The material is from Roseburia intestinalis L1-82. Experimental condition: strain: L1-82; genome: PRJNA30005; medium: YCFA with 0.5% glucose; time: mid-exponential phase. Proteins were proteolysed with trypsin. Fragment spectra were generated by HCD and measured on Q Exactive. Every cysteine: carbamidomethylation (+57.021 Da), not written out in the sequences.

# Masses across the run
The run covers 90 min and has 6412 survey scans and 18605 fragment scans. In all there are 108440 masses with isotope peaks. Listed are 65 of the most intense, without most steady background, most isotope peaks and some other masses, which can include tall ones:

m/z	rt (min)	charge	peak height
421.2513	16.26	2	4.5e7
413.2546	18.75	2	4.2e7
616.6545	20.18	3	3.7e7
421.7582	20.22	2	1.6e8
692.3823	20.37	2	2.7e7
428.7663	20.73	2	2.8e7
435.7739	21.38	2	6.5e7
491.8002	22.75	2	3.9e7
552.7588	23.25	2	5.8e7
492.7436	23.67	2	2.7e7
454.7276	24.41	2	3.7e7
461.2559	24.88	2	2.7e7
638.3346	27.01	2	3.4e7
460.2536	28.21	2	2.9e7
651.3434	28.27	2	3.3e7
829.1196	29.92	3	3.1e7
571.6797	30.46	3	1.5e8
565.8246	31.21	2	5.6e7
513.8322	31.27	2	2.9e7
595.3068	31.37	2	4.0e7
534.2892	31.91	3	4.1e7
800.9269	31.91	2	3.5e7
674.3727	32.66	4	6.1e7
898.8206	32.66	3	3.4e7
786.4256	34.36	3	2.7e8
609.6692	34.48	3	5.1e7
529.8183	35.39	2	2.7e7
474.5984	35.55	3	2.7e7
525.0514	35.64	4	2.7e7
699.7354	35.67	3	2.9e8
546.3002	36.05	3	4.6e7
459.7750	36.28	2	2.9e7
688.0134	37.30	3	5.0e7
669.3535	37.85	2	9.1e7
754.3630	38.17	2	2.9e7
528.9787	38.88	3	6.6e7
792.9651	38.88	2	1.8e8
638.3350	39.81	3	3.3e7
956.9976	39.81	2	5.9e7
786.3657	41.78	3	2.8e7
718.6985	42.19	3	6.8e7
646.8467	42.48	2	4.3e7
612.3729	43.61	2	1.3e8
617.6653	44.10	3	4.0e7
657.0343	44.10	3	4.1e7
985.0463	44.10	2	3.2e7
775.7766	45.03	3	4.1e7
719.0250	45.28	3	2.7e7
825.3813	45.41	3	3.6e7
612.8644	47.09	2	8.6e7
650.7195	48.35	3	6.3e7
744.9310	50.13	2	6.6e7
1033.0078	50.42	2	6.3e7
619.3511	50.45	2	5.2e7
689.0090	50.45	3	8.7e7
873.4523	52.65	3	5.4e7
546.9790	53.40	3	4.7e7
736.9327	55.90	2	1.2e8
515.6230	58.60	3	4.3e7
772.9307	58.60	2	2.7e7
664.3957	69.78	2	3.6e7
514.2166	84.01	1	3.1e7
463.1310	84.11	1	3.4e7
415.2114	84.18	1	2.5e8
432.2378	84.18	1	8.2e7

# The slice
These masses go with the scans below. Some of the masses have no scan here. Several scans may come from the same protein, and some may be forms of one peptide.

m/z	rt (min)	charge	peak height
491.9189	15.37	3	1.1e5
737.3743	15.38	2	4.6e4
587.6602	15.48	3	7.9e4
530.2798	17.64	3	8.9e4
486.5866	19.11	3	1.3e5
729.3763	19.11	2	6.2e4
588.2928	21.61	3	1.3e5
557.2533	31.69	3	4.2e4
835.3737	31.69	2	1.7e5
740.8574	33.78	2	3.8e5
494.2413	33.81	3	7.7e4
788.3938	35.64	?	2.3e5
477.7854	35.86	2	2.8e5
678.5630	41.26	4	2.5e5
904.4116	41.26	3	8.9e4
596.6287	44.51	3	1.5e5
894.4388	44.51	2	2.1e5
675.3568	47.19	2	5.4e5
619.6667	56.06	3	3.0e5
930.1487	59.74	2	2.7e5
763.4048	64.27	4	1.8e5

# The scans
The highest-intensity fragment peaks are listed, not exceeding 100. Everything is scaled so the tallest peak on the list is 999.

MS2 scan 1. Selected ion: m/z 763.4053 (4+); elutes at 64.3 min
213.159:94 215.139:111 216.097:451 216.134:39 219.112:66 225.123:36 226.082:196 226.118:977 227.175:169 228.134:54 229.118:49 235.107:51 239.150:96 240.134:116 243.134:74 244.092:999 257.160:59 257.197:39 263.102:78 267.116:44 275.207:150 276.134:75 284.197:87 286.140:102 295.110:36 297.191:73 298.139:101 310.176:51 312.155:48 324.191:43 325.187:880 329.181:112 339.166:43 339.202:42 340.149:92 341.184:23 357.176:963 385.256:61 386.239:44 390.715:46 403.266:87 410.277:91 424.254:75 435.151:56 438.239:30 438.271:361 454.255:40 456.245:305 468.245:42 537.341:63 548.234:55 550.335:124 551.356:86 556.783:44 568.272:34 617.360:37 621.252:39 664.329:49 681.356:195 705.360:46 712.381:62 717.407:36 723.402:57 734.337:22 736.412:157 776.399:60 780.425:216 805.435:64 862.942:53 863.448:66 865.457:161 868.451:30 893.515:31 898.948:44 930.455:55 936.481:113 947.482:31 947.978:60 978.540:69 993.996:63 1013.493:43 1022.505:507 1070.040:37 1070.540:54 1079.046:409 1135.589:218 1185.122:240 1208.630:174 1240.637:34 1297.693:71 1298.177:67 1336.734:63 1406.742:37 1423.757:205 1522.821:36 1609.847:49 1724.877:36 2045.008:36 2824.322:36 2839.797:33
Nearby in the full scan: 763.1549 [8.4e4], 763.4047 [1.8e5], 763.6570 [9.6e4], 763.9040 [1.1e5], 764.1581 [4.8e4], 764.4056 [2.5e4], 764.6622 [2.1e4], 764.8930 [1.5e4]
Potential peptides:
- NEIVPQVIIGDFDSVSKETLEWFQKK picked at isotope +1: near certain
Peak identities: 213.159 (int IV); 215.139 (int TL); 216.097 (a2+); 216.134 (int SK); 225.123 (int EI-H2O); 226.082 (b2-H2O+); 226.118 (int PQ); 227.175 (int II); 228.134 (int QV); 235.107 (int DF-CO); 243.134 (int EI); 244.092 (b2+); 257.160 (int QK); 257.197 (y2-H2O+); 263.102 (int DF); 275.207 (y2+); 276.134 (int FQ); 284.197 (int IIG); 286.140 (int IGD); 325.187 (int VPQ); 329.181 (a3+); 339.166 (b3-H2O+); 340.149 (b3-NH3+); 357.176 (b3+); 385.256 (y3-H2O+); 386.239 (y3-NH3+); 403.266 (y3+); 424.254 (int VPQV); 435.151 (int GDFD); 438.239 (b4-H2O+); 438.271 (int IVPQ); 456.245 (b4+); 550.335 (y4+); 551.356 (int PQVII); 664.329 (b6-NH3+); 681.356 (b6+); 712.381 (y11++); 736.412 (y5+); 780.425 (b7+); 805.435 (y13++); 862.942 (y14++); 863.448 (y14++ isotope); 865.457 (y6+); 893.515 (b8+); 936.481 (y15++); 978.540 (y7+); 993.996 (y16++); 1013.493 (y17-H2O++); 1022.505 (y17++); 1070.040 (y18-H2O++); 1070.540 (y18-NH3++); 1079.046 (y18++); 1135.589 (y19++); 1185.122 (y20++); 1208.630 (y9+); 1240.637 (y21-NH3++); 1336.734 (y10+); 1406.742 (y11-NH3+); 1423.757 (y11+); 1522.821 (y12+); 1609.847 (y13+); 1724.877 (y14+)

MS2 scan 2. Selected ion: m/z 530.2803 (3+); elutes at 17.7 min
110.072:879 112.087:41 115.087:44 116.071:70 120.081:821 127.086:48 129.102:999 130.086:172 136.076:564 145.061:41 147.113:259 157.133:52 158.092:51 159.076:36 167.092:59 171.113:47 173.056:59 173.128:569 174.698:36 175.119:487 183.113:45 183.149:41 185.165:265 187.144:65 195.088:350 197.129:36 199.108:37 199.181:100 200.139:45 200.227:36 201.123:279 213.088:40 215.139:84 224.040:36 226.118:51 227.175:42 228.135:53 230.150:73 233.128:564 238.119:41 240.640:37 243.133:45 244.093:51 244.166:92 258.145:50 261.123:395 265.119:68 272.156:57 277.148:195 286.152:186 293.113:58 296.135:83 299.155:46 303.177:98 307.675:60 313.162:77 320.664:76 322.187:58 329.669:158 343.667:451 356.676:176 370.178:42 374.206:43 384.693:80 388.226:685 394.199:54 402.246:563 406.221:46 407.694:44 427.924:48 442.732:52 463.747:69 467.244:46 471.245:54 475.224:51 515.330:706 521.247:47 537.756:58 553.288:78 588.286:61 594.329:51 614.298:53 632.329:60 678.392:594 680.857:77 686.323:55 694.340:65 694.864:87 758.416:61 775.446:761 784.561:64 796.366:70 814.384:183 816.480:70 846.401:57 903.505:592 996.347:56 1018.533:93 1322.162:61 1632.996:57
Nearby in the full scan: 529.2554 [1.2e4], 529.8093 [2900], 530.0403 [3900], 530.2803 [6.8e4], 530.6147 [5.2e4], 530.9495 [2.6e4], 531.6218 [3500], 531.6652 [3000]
Potential peptides:
- HGTKFN(deam)GAPYIVQR: near certain
Peak identities: 110.072 (immonium H); 112.087 (immonium R-NH3); 120.081 (immonium F); 136.076 (immonium Y); 145.061 (int N(deam)G-CO); 158.092 (y1-NH3+); 159.076 (int GT); 167.092 (a2+); 173.056 (int N(deam)G); 175.119 (y1+); 195.088 (b2+); 200.139 (int VQ-CO); 226.118 (int GAP); 228.135 (int VQ); 230.150 (int TK); 233.128 (int PY-CO); 244.093 (int N(deam)GA); 261.123 (int PY); 277.148 (b5-H2O++); 286.152 (b5++); 296.135 (b3+); 303.177 (y2+); 343.667 (b6++); 374.206 (int PYI); 388.226 (y6++); 402.246 (y3+); 406.221 (b4-H2O+); 407.694 (b8++); 515.330 (y4+); 537.756 (b10++); 553.288 (b5-H2O+); 678.392 (y5+); 686.323 (b6+); 758.416 (y6-NH3+); 775.446 (y6+); 796.366 (b8-H2O+); 814.384 (b8+); 903.505 (y8+); 1018.533 (y9+)

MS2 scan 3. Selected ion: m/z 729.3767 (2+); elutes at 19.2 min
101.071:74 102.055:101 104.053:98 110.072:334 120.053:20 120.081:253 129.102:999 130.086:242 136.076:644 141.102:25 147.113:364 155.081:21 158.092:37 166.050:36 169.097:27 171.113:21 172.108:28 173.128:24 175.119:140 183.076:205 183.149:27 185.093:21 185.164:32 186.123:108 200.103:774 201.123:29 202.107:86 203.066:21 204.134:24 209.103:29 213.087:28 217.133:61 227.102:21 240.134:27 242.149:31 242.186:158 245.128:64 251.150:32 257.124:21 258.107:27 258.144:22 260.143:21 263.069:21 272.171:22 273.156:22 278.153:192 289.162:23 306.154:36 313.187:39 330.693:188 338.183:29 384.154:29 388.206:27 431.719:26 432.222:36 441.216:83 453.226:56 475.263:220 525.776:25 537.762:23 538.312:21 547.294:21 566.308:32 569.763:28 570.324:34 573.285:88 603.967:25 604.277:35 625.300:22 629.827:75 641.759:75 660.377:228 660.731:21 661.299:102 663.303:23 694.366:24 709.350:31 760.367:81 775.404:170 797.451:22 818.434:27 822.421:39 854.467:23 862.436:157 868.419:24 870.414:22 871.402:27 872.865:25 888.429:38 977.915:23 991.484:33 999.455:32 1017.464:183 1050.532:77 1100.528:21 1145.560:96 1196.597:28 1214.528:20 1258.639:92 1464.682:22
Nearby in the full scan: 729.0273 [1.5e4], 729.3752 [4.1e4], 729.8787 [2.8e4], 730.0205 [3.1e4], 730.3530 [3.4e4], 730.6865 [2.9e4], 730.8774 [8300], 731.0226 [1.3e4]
Potential peptides:
- AQLKEQVGYYMK: near certain
Peak identities: 101.071 (immonium Q); 102.055 (immonium E); 104.053 (immonium M); 129.102 (y1-H2O+); 130.086 (y1-NH3+); 136.076 (immonium Y); 147.113 (y1+); 172.108 (a2+); 183.076 (b2-NH3+); 200.103 (b2+); 240.134 (int KE-H2O); 242.149 (int QL); 242.186 (int LK); 258.107 (int EQ); 258.144 (int KE); 260.143 (y2-H2O+); 278.153 (y2+); 313.187 (b3+); 384.154 (int GYY); 441.216 (y3+); 570.324 (b5+); 573.285 (y9++); 604.277 (y4+); 629.827 (y10++); 661.299 (y5+); 760.367 (y6+); 797.451 (b7+); 854.467 (b8+); 871.402 (y7-NH3+); 888.429 (y7+); 999.455 (y8-H2O+); 1017.464 (y8+); 1145.560 (y9+); 1258.639 (y10+)

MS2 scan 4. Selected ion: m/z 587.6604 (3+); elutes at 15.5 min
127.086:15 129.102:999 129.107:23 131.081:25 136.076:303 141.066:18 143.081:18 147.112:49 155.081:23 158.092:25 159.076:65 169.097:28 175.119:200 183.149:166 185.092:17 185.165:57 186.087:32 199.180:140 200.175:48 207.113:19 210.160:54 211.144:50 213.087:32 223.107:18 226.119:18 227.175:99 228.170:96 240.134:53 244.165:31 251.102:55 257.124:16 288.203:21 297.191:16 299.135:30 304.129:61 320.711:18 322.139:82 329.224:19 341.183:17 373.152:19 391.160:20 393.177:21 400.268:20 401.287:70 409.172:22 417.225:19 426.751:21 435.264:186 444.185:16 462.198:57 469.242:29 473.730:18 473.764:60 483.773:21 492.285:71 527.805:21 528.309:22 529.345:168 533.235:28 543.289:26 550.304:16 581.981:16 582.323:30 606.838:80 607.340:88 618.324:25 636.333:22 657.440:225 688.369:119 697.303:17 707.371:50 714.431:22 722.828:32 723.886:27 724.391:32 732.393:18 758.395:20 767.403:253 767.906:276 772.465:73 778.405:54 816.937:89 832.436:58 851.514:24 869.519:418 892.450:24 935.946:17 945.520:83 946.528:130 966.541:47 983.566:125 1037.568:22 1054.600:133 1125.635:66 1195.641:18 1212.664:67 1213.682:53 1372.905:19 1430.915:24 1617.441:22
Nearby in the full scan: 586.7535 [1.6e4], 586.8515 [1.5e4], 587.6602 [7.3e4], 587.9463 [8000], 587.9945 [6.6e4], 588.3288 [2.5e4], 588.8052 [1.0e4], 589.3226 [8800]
Potential peptides:
- KVSAYSAANPDKQIIR: near certain
Peak identities: 131.081 (int SA-CO); 136.076 (immonium Y); 141.066 (int SA-H2O); 143.081 (int AA); 158.092 (y1-NH3+); 159.076 (int SA); 175.119 (y1+); 185.092 (int PD-CO); 186.087 (int AN); 199.180 (int II-CO); 200.175 (a2+); 210.160 (b2-H2O+); 211.144 (b2-NH3+); 213.087 (int PD); 223.107 (int YS-CO); 227.175 (int II); 228.170 (b2+); 251.102 (int YS); 257.124 (int AAN); 288.203 (y2+); 297.191 (b3-H2O+); 304.129 (int SAY-H2O); 320.711 (y5-NH3++); 322.139 (int SAY); 329.224 (y5++); 341.183 (int PDK); 393.177 (int AYSA); 401.287 (y3+); 409.172 (int SAYS); 426.751 (y7-NH3++); 435.264 (y7++); 469.242 (int PDKQ); 483.773 (y8-NH3++); 492.285 (y8++); 527.805 (y9++); 528.309 (y9++ isotope); 529.345 (y4+); 581.981 (parent-NH3+++); 582.323 (int PDKQI); 606.838 (y11++); 607.340 (y11++ isotope); 618.324 (b6-H2O+); 636.333 (b6+); 657.440 (y5+); 688.369 (y12++); 707.371 (b7+); 723.886 (y13++); 724.391 (y13++ isotope); 758.395 (y14-H2O++); 767.403 (y14++); 767.906 (y14++ isotope); 772.465 (y6+); 778.405 (b8+); 816.937 (y15++); 851.514 (y7-H2O+); 869.519 (y7+); 892.450 (b9+); 966.541 (y8-NH3+); 983.566 (y8+); 1037.568 (y9-NH3+); 1054.600 (y9+); 1125.635 (y10+); 1195.641 (y11-NH3+); 1212.664 (y11+)

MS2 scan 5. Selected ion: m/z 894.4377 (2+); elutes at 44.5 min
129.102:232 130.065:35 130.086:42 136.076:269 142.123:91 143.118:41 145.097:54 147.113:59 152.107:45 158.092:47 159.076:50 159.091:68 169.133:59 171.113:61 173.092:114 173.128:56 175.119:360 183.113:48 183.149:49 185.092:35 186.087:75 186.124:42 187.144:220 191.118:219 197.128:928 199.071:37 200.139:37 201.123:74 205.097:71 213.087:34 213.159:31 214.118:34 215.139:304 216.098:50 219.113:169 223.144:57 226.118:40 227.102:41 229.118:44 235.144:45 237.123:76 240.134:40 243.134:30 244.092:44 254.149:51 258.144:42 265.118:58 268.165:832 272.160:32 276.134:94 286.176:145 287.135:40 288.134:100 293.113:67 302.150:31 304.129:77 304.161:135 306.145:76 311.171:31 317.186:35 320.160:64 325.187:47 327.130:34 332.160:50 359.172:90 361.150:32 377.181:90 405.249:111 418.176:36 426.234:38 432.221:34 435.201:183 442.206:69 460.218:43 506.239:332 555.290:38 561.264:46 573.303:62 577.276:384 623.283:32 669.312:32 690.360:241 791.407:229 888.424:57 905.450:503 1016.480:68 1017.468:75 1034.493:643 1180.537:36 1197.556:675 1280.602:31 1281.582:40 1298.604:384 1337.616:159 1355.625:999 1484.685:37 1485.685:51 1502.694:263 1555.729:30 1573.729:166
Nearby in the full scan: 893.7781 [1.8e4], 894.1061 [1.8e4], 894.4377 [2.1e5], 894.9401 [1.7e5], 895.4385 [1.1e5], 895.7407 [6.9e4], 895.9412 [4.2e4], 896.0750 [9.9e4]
Potential peptides:
- LTAFGTYENTLAAMER: near certain
Peak identities: 136.076 (immonium Y); 145.097 (int TA-CO); 158.092 (y1-NH3+); 159.076 (int GT); 173.092 (int TA); 175.119 (y1+); 187.144 (a2+); 191.118 (int AF-CO); 197.128 (b2-H2O+); 205.097 (int FG); 215.139 (b2+); 216.098 (int NT); 219.113 (int AF); 237.123 (int TY-CO); 244.092 (int EN); 265.118 (int TY); 268.165 (b3-H2O+); 276.134 (int AFG); 286.176 (b3+); 287.135 (y2-NH3+); 288.134 (int FGT-H2O); 293.113 (int YE); 302.150 (int TAF-H2O); 304.161 (y2+); 306.145 (int FGT); 320.160 (int TAF); 377.181 (int TAFG); 418.176 (y3-NH3+); 435.201 (y3+); 506.239 (y4+); 573.303 (b6-H2O+); 577.276 (y5+); 669.312 (y12-H2O++); 690.360 (y6+); 791.407 (y7+); 888.424 (y8-NH3+); 905.450 (y8+); 1016.480 (y9-H2O+); 1017.468 (y9-NH3+); 1034.493 (y9+); 1180.537 (y10-NH3+); 1197.556 (y10+); 1280.602 (y11-H2O+); 1281.582 (y11-NH3+); 1298.604 (y11+); 1337.616 (y12-H2O+); 1355.625 (y12+); 1502.694 (y13+); 1555.729 (y14-H2O+); 1573.729 (y14+)

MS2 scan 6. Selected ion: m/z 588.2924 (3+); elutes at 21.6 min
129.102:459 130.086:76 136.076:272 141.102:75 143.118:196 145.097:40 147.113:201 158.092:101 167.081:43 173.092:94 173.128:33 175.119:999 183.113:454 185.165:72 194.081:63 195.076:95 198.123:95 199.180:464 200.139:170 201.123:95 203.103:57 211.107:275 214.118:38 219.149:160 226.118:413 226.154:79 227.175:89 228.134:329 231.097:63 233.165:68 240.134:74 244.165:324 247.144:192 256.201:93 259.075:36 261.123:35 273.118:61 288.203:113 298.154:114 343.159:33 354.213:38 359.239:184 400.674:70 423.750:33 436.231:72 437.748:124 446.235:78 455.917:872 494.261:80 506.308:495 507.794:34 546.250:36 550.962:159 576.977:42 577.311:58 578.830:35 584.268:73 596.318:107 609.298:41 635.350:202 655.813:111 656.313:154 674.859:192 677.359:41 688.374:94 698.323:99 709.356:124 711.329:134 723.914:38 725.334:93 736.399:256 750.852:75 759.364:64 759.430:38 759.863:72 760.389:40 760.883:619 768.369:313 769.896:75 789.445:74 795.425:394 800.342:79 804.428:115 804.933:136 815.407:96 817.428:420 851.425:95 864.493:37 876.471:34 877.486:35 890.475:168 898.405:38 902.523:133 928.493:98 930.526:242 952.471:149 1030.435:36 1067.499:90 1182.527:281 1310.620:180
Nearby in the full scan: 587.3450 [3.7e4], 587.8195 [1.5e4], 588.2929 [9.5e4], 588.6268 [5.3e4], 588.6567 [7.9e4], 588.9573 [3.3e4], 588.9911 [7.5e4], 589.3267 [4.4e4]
Potential peptides:
- LNPQKDDTDTEFALR: near certain
Peak identities: 158.092 (y1-NH3+); 175.119 (y1+); 200.139 (a2+); 211.107 (b2-NH3+); 228.134 (b2+); 288.203 (y2+); 354.213 (int PQK); 359.239 (y3+); 506.308 (y4+); 584.268 (int PQKDD); 635.350 (y5+); 655.813 (y11++); 656.313 (y11++ isotope); 711.329 (y12-NH3++); 736.399 (y6+); 759.364 (y13-H2O++); 759.863 (y13-NH3++); 768.369 (y13++); 851.425 (y7+); 952.471 (y8+); 1067.499 (y9+); 1182.527 (y10+); 1310.620 (y11+)

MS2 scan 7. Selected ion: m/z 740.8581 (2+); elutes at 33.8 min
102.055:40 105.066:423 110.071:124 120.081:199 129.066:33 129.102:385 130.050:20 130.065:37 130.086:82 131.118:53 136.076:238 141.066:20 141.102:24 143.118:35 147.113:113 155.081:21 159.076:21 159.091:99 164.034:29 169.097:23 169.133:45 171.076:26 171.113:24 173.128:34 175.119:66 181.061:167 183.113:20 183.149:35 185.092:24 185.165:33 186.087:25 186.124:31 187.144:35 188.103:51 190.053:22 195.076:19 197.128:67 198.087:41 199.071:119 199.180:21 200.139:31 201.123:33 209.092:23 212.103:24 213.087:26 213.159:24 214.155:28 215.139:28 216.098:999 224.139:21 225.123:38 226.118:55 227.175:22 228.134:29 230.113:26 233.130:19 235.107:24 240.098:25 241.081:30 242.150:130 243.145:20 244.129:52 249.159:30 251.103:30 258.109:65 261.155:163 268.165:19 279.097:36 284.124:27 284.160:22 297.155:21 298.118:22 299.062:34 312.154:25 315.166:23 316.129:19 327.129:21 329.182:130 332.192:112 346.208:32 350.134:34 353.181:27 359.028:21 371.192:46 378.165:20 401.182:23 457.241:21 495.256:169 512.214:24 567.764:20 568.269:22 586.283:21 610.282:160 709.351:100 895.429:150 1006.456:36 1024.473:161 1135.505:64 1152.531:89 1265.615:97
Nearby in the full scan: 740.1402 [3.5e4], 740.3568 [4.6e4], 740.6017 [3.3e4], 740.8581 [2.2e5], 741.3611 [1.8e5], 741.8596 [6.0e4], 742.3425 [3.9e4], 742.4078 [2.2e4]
Potential peptides:
- SQLQEWVDYANK: near certain
Peak identities: 102.055 (immonium E); 129.102 (y1-H2O+); 130.086 (y1-NH3+); 136.076 (immonium Y); 147.113 (y1+); 159.091 (immonium W); 186.087 (int AN); 188.103 (a2+); 198.087 (b2-H2O+); 199.071 (b2-NH3+); 214.155 (int QL-CO); 216.098 (b2+); 230.113 (int QE-CO); 235.107 (int YA); 240.098 (int QE-H2O); 242.150 (int QL); 243.145 (y2-H2O+); 244.129 (y2-NH3+); 251.103 (int DY-CO); 258.109 (int QE); 261.155 (y2+); 279.097 (int DY); 298.118 (int EW-H2O); 312.154 (b3-NH3+); 315.166 (y3-NH3+); 316.129 (int EW); 329.182 (b3+); 332.192 (y3+); 350.134 (int DYA); 353.181 (int LQE-H2O); 371.192 (int LQE); 378.165 (int VDY); 401.182 (int WVD); 457.241 (b4+); 495.256 (y4+); 567.764 (y9-H2O++); 568.269 (b5-H2O+); 586.283 (b5+); 610.282 (y5+); 709.351 (y6+); 895.429 (y7+); 1006.456 (y8-H2O+); 1024.473 (y8+); 1135.505 (y9-NH3+); 1152.531 (y9+); 1265.615 (y10+)

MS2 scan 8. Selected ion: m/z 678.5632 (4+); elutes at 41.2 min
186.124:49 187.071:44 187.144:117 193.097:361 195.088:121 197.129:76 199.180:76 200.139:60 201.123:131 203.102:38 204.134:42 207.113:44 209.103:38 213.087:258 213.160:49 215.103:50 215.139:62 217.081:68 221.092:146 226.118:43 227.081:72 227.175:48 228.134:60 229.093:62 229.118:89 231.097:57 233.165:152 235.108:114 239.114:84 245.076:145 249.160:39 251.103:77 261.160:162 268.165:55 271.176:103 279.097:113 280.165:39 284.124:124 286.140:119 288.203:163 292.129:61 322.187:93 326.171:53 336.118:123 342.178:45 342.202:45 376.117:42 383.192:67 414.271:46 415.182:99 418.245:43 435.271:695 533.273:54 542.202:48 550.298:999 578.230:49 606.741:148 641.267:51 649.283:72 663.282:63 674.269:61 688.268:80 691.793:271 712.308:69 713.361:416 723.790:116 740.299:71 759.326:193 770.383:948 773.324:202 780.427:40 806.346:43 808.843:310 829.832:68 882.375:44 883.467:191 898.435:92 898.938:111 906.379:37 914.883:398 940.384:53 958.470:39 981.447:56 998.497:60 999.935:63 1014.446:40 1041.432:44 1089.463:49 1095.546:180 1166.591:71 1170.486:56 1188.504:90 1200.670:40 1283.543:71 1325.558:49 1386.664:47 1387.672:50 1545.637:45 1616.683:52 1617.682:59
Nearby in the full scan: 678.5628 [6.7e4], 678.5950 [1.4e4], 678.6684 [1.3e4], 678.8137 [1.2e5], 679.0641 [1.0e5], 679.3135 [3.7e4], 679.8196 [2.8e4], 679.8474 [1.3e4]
Potential peptides:
- AVDEMGHAETFHGYAPDLGYDFLR: near certain
Peak identities: 193.097 (int GY-CO); 195.088 (int GH); 201.123 (int DL-CO); 203.102 (int ET-CO); 207.113 (int YA-CO); 209.103 (int HA); 213.087 (int PD); 215.103 (int VD); 217.081 (int DE-CO); 221.092 (int GY); 229.118 (int DL); 231.097 (int ET); 233.165 (int FL-CO); 235.108 (int YA); 245.076 (int DE); 251.103 (int YD-CO); 261.160 (int FL); 271.176 (y2-NH3+); 279.097 (int YD); 284.124 (int APD); 286.140 (b3+); 288.203 (y2+); 292.129 (int GYA); 326.171 (int PDL); 336.118 (int GYD); 376.117 (int DEM); 383.192 (int PDLG); 415.182 (b4+); 418.245 (y3-NH3+); 435.271 (y3+); 533.273 (y4-NH3+); 550.298 (y4+); 663.282 (b12++); 691.793 (b13++); 712.308 (a7+); 713.361 (y5+); 740.299 (b7+); 770.383 (y6+); 773.324 (b14++); 808.843 (b15++); 883.467 (y7+); 914.883 (b17++); 940.384 (b9+); 998.497 (y8+); 999.935 (b19++); 1041.432 (b10+); 1095.546 (y9+); 1166.591 (y10+); 1170.486 (b11-H2O+); 1188.504 (b11+); 1325.558 (b12+); 1386.664 (y12+); 1387.672 (y12+ isotope); 1545.637 (b14+); 1616.683 (b15+); 1617.682 (b15+ isotope)

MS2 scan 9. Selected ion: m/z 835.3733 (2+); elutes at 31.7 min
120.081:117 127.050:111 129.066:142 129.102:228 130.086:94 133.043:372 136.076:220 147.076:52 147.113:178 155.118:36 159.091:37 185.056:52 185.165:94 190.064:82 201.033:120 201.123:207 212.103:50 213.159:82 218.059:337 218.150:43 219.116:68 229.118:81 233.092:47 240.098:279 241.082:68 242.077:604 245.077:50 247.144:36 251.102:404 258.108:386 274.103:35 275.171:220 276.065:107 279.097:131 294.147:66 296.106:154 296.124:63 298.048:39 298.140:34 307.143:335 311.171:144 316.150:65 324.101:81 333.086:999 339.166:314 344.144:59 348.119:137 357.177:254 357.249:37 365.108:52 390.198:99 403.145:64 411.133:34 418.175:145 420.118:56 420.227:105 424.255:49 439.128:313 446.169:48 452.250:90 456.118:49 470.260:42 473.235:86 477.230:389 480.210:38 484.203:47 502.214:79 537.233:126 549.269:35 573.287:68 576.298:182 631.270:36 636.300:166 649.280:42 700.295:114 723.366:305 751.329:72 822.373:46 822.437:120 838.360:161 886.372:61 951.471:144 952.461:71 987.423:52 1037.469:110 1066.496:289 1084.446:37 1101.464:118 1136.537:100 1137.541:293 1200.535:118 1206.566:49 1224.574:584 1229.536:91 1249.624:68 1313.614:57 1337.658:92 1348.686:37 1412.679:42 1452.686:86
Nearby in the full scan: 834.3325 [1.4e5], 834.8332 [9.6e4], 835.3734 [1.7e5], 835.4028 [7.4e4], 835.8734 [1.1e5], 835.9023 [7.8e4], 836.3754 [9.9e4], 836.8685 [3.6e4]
Potential peptides:
- GCDISADEVFVSDGAK: near certain
Peak identities: 120.081 (immonium F); 129.102 (y1-H2O+); 130.086 (y1-NH3+); 133.043 (immonium C(cam)); 147.113 (y1+); 190.064 (a2+); 201.123 (y2-NH3+); 218.059 (b2+); 218.150 (y2+); 274.103 (int SAD); 275.171 (y3+); 298.140 (int DIS-H2O); 316.150 (int DIS); 333.086 (b3+); 344.144 (int DEV); 390.198 (y4+); 403.145 (int SADE); 418.175 (a4+); 446.169 (b4+); 477.230 (y5+); 576.298 (y6+); 723.366 (y7+); 822.437 (y8+); 951.471 (y9+); 1066.496 (y10+); 1137.541 (y11+); 1206.566 (y12-H2O+); 1224.574 (y12+); 1337.658 (y13+); 1452.686 (y14+)
Another precursor seems to contribute: EQVIVNTWYGGEM(ox)K, 2+, precursor 835.40. Ions: 258.108 (b2+); 294.147 (y2+); 357.177 (b3+); 470.260 (b4+); 480.210 (y4+); 537.233 (y5+); 700.295 (y6+); 886.372 (y7+); 987.423 (y8+); 1101.464 (y9+); 1200.535 (y10+); 1313.614 (y11+); 1412.679 (y12+)

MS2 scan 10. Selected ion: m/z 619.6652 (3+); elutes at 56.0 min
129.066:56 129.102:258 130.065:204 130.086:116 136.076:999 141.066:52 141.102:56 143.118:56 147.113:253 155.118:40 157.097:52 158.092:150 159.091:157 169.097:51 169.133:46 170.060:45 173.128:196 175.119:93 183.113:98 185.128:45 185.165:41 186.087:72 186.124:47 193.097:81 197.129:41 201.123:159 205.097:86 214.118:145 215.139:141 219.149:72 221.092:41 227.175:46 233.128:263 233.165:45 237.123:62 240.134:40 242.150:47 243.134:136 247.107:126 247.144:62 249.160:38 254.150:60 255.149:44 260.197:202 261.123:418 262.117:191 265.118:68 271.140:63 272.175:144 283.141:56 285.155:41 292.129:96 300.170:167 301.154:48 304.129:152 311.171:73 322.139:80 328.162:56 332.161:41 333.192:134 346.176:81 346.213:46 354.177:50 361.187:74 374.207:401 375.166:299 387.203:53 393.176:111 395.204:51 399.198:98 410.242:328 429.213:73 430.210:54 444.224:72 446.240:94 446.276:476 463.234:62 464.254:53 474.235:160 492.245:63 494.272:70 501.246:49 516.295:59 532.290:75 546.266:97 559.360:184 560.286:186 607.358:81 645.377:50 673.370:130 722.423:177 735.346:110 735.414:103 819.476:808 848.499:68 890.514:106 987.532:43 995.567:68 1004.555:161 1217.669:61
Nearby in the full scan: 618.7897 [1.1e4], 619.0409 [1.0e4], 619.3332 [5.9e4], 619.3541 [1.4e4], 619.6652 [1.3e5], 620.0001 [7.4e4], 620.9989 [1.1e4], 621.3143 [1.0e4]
Potential peptides:
- AGYTVFGGVNAPYIWLK picked at isotope +1: near certain
Peak identities: 129.066 (b2+); 129.102 (y1-H2O+); 130.086 (y1-NH3+); 136.076 (immonium Y); 141.102 (int AP-CO); 147.113 (y1+); 157.097 (int GV); 158.092 (int NA-CO); 159.091 (immonium W); 169.097 (int AP); 173.128 (int TV-CO); 183.113 (int TV-H2O); 186.087 (int NA); 186.124 (int VN-CO); 193.097 (int GY-CO); 201.123 (int TV); 205.097 (int FG); 214.118 (int VN); 219.149 (int VF-CO); 221.092 (int GY); 233.128 (int PY-CO); 237.123 (int YT-CO); 247.107 (int YT-H2O); 247.144 (int VF); 260.197 (y2+); 261.123 (int PY); 262.117 (int FGG); 265.118 (int YT); 271.140 (int GVN); 272.175 (int IW-CO); 283.141 (int NAP); 285.155 (int VNA); 292.129 (b3+); 300.170 (int IW); 304.129 (int GYT-H2O); 322.139 (int GYT); 328.162 (int GGVN); 332.161 (int APY); 361.187 (int VFGG); 374.207 (int PYI); 375.166 (b4-H2O+); 393.176 (b4+); 410.242 (y6++); 446.276 (y3+); 463.234 (int YIW); 464.254 (a5+); 474.235 (b5-H2O+); 492.245 (b5+); 494.272 (y8-NH3++); 559.360 (y4+); 560.286 (int PYIW); 673.370 (int PYIWL); 722.423 (y5+); 735.346 (b8-H2O+); 819.476 (y6+); 890.514 (y7+); 987.532 (y8-NH3+); 1004.555 (y8+); 1217.669 (y11+)

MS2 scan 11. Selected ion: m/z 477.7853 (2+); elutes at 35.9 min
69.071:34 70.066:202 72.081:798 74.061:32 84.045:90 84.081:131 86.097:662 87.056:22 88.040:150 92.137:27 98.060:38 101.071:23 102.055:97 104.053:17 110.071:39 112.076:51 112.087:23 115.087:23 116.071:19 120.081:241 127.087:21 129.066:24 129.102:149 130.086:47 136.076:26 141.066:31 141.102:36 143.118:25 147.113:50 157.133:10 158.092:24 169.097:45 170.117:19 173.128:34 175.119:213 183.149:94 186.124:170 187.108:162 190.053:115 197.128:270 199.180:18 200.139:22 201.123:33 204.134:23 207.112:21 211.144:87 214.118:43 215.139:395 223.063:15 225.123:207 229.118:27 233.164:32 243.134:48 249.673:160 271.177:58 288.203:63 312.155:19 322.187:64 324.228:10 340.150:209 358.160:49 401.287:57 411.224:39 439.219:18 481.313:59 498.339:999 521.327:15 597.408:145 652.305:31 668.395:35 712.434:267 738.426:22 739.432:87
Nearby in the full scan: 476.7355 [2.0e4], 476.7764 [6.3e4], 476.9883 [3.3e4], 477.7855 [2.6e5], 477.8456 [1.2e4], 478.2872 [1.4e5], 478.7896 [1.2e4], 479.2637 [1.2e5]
Potential peptides:
- ELDVPIIR: near certain
Peak identities: 70.066 (immonium P); 72.081 (immonium V); 84.045 (immonium E-H2O); 86.097 (immonium L/I); 88.040 (immonium D); 102.055 (a1+); 112.087 (immonium R-NH3); 158.092 (y1-NH3+); 175.119 (y1+); 183.149 (int PI-CO); 197.128 (int VP); 201.123 (int LD-CO); 211.144 (int PI); 215.139 (a2+); 225.123 (b2-H2O+); 229.118 (int LD); 243.134 (b2+); 249.673 (y4++); 271.177 (y2-NH3+); 288.203 (y2+); 312.155 (int DVP); 324.228 (int PII); 340.150 (b3-H2O+); 358.160 (b3+); 401.287 (y3+); 439.219 (b4-H2O+); 481.313 (y4-NH3+); 498.339 (y4+); 597.408 (y5+); 712.434 (y6+)

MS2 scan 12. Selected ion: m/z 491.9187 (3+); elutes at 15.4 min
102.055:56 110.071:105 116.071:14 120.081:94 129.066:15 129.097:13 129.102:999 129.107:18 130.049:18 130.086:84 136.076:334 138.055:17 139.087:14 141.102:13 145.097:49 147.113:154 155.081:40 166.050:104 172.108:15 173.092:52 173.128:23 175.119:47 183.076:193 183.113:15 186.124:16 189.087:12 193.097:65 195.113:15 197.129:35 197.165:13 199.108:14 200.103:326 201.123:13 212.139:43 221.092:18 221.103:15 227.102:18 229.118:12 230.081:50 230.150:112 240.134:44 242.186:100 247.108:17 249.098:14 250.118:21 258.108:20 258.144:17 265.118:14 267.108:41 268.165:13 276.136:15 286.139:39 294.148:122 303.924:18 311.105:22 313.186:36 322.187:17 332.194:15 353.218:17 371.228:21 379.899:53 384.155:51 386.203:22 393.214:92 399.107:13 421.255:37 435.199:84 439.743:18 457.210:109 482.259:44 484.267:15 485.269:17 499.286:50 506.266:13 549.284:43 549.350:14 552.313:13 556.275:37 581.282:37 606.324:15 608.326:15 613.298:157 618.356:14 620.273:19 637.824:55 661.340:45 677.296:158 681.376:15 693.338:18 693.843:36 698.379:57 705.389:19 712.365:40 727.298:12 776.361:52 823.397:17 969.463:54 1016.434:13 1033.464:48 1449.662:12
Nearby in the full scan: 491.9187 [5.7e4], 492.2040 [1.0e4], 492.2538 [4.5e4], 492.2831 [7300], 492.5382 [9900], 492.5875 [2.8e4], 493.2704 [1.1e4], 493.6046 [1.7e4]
Against scan 3, this peptide measures about 16.00 Da heavier. Shared peaks include that scan's b2+, b3+ and y1+. Moved by the same mass: that scan's y2+ to 294.148, y3+ to 457.210, y4+ to 620.273, y5+ to 677.296, y6+ to 776.361.
Potential peptides:
- AQLKEQVGYYM(ox)K: near certain
Peak identities: 102.055 (immonium E); 129.102 (y1-H2O+); 130.086 (y1-NH3+); 136.076 (immonium Y); 147.113 (y1+); 172.108 (a2+); 183.076 (b2-NH3+); 200.103 (b2+); 212.139 (b4-H2O++); 230.150 (y2-CH4SO+); 276.136 (y2-H2O+); 294.148 (y2+); 313.186 (b3+); 353.218 (int LKE-H2O); 371.228 (int LKE); 384.155 (int GYY); 386.203 (int KEQ); 393.214 (y3-CH4SO+); 457.210 (y3+); 485.269 (int KEQV); 499.286 (int QLKE); 549.284 (y9-CH4SO++); 552.313 (b5-H2O+); 556.275 (y4-CH4SO+); 581.282 (y9++); 613.298 (y5-CH4SO+); 620.273 (y4+); 637.824 (y10++); 677.296 (y5+); 693.338 (y11-NH3++); 698.379 (b6+); 712.365 (y6-CH4SO+); 776.361 (y6+); 969.463 (y8-CH4SO+); 1016.434 (y8-NH3+); 1033.464 (y8+)

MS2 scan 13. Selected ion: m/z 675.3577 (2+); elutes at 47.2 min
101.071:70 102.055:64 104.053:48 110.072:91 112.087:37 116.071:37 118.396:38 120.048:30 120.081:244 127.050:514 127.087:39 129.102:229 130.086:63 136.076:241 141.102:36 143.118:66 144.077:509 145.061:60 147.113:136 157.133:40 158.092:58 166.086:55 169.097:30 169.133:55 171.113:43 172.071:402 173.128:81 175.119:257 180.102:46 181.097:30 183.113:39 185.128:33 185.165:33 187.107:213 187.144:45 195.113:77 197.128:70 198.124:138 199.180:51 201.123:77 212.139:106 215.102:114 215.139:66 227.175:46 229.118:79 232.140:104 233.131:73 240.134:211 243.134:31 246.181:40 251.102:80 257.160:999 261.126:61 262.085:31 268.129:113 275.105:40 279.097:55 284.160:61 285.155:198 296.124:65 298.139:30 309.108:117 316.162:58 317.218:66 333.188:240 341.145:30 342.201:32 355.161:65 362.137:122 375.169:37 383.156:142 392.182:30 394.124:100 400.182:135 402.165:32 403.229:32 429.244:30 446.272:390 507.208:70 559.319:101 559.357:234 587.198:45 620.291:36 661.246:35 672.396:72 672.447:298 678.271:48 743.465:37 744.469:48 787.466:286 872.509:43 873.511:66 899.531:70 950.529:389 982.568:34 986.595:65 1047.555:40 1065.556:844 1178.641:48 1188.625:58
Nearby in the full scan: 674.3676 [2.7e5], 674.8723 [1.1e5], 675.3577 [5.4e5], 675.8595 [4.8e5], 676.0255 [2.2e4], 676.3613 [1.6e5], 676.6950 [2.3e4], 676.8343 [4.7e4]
Potential peptides: no peptide assigned

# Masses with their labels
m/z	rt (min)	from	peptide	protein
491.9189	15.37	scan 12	AQLKEQVGYYM(ox)K	dapL
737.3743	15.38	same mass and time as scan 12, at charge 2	AQLKEQVGYYM(ox)K	dapL
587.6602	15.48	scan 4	KVSAYSAANPDKQIIR	dapL
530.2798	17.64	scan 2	HGTKFN(deam)GAPYIVQR	dapL
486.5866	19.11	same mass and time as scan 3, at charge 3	AQLKEQVGYYMK	dapL
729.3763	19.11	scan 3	AQLKEQVGYYMK	dapL
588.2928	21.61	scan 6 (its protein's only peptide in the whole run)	LNPQKDDTDTEFALR	Thiamine diphosphokinase (C7GGW6) (rests on one peptide)
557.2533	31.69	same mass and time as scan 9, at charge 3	GCDISADEVFVSDGAK	dapL
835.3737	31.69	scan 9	GCDISADEVFVSDGAK	dapL
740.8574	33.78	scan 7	SQLQEWVDYANK	dapL
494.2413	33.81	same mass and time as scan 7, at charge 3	SQLQEWVDYANK	dapL
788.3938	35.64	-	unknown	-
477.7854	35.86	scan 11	ELDVPIIR	non-reducing end alpha-L-arabinofuranosidase (C7G8R5)
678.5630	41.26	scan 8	AVDEMGHAETFHGYAPDLGYDFLR	dapL
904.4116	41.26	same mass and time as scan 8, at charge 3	AVDEMGHAETFHGYAPDLGYDFLR	dapL
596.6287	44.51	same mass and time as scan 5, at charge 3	LTAFGTYENTLAAMER	dapL
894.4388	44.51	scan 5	LTAFGTYENTLAAMER	dapL
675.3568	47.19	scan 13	unknown	-
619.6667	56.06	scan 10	AGYTVFGGVNAPYIWLK picked at isotope +1	dapL
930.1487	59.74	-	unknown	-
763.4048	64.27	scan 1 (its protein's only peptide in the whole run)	NEIVPQVIIGDFDSVSKETLEWFQKK picked at isotope +1	Thiamine diphosphokinase (C7GGW6) (rests on one peptide)

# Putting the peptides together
- Scans 1 and 6: 2 peptides of Thiamine diphosphokinase (ROSINTL182_09187, C7GGW6). These scans cover residues 49-74 and 82-96 of its 231 residues.
- Scans 2, 3, 4, 5, 7, 8, 9, 10 and 12: 8 peptides of LL-diaminopimelate aminotransferase (dapL, C7GD62). These scans cover residues 23-38, 59-82, 94-109, 197-208, 283-296, 308-319, 331-347 and 385-400 of its 404 residues.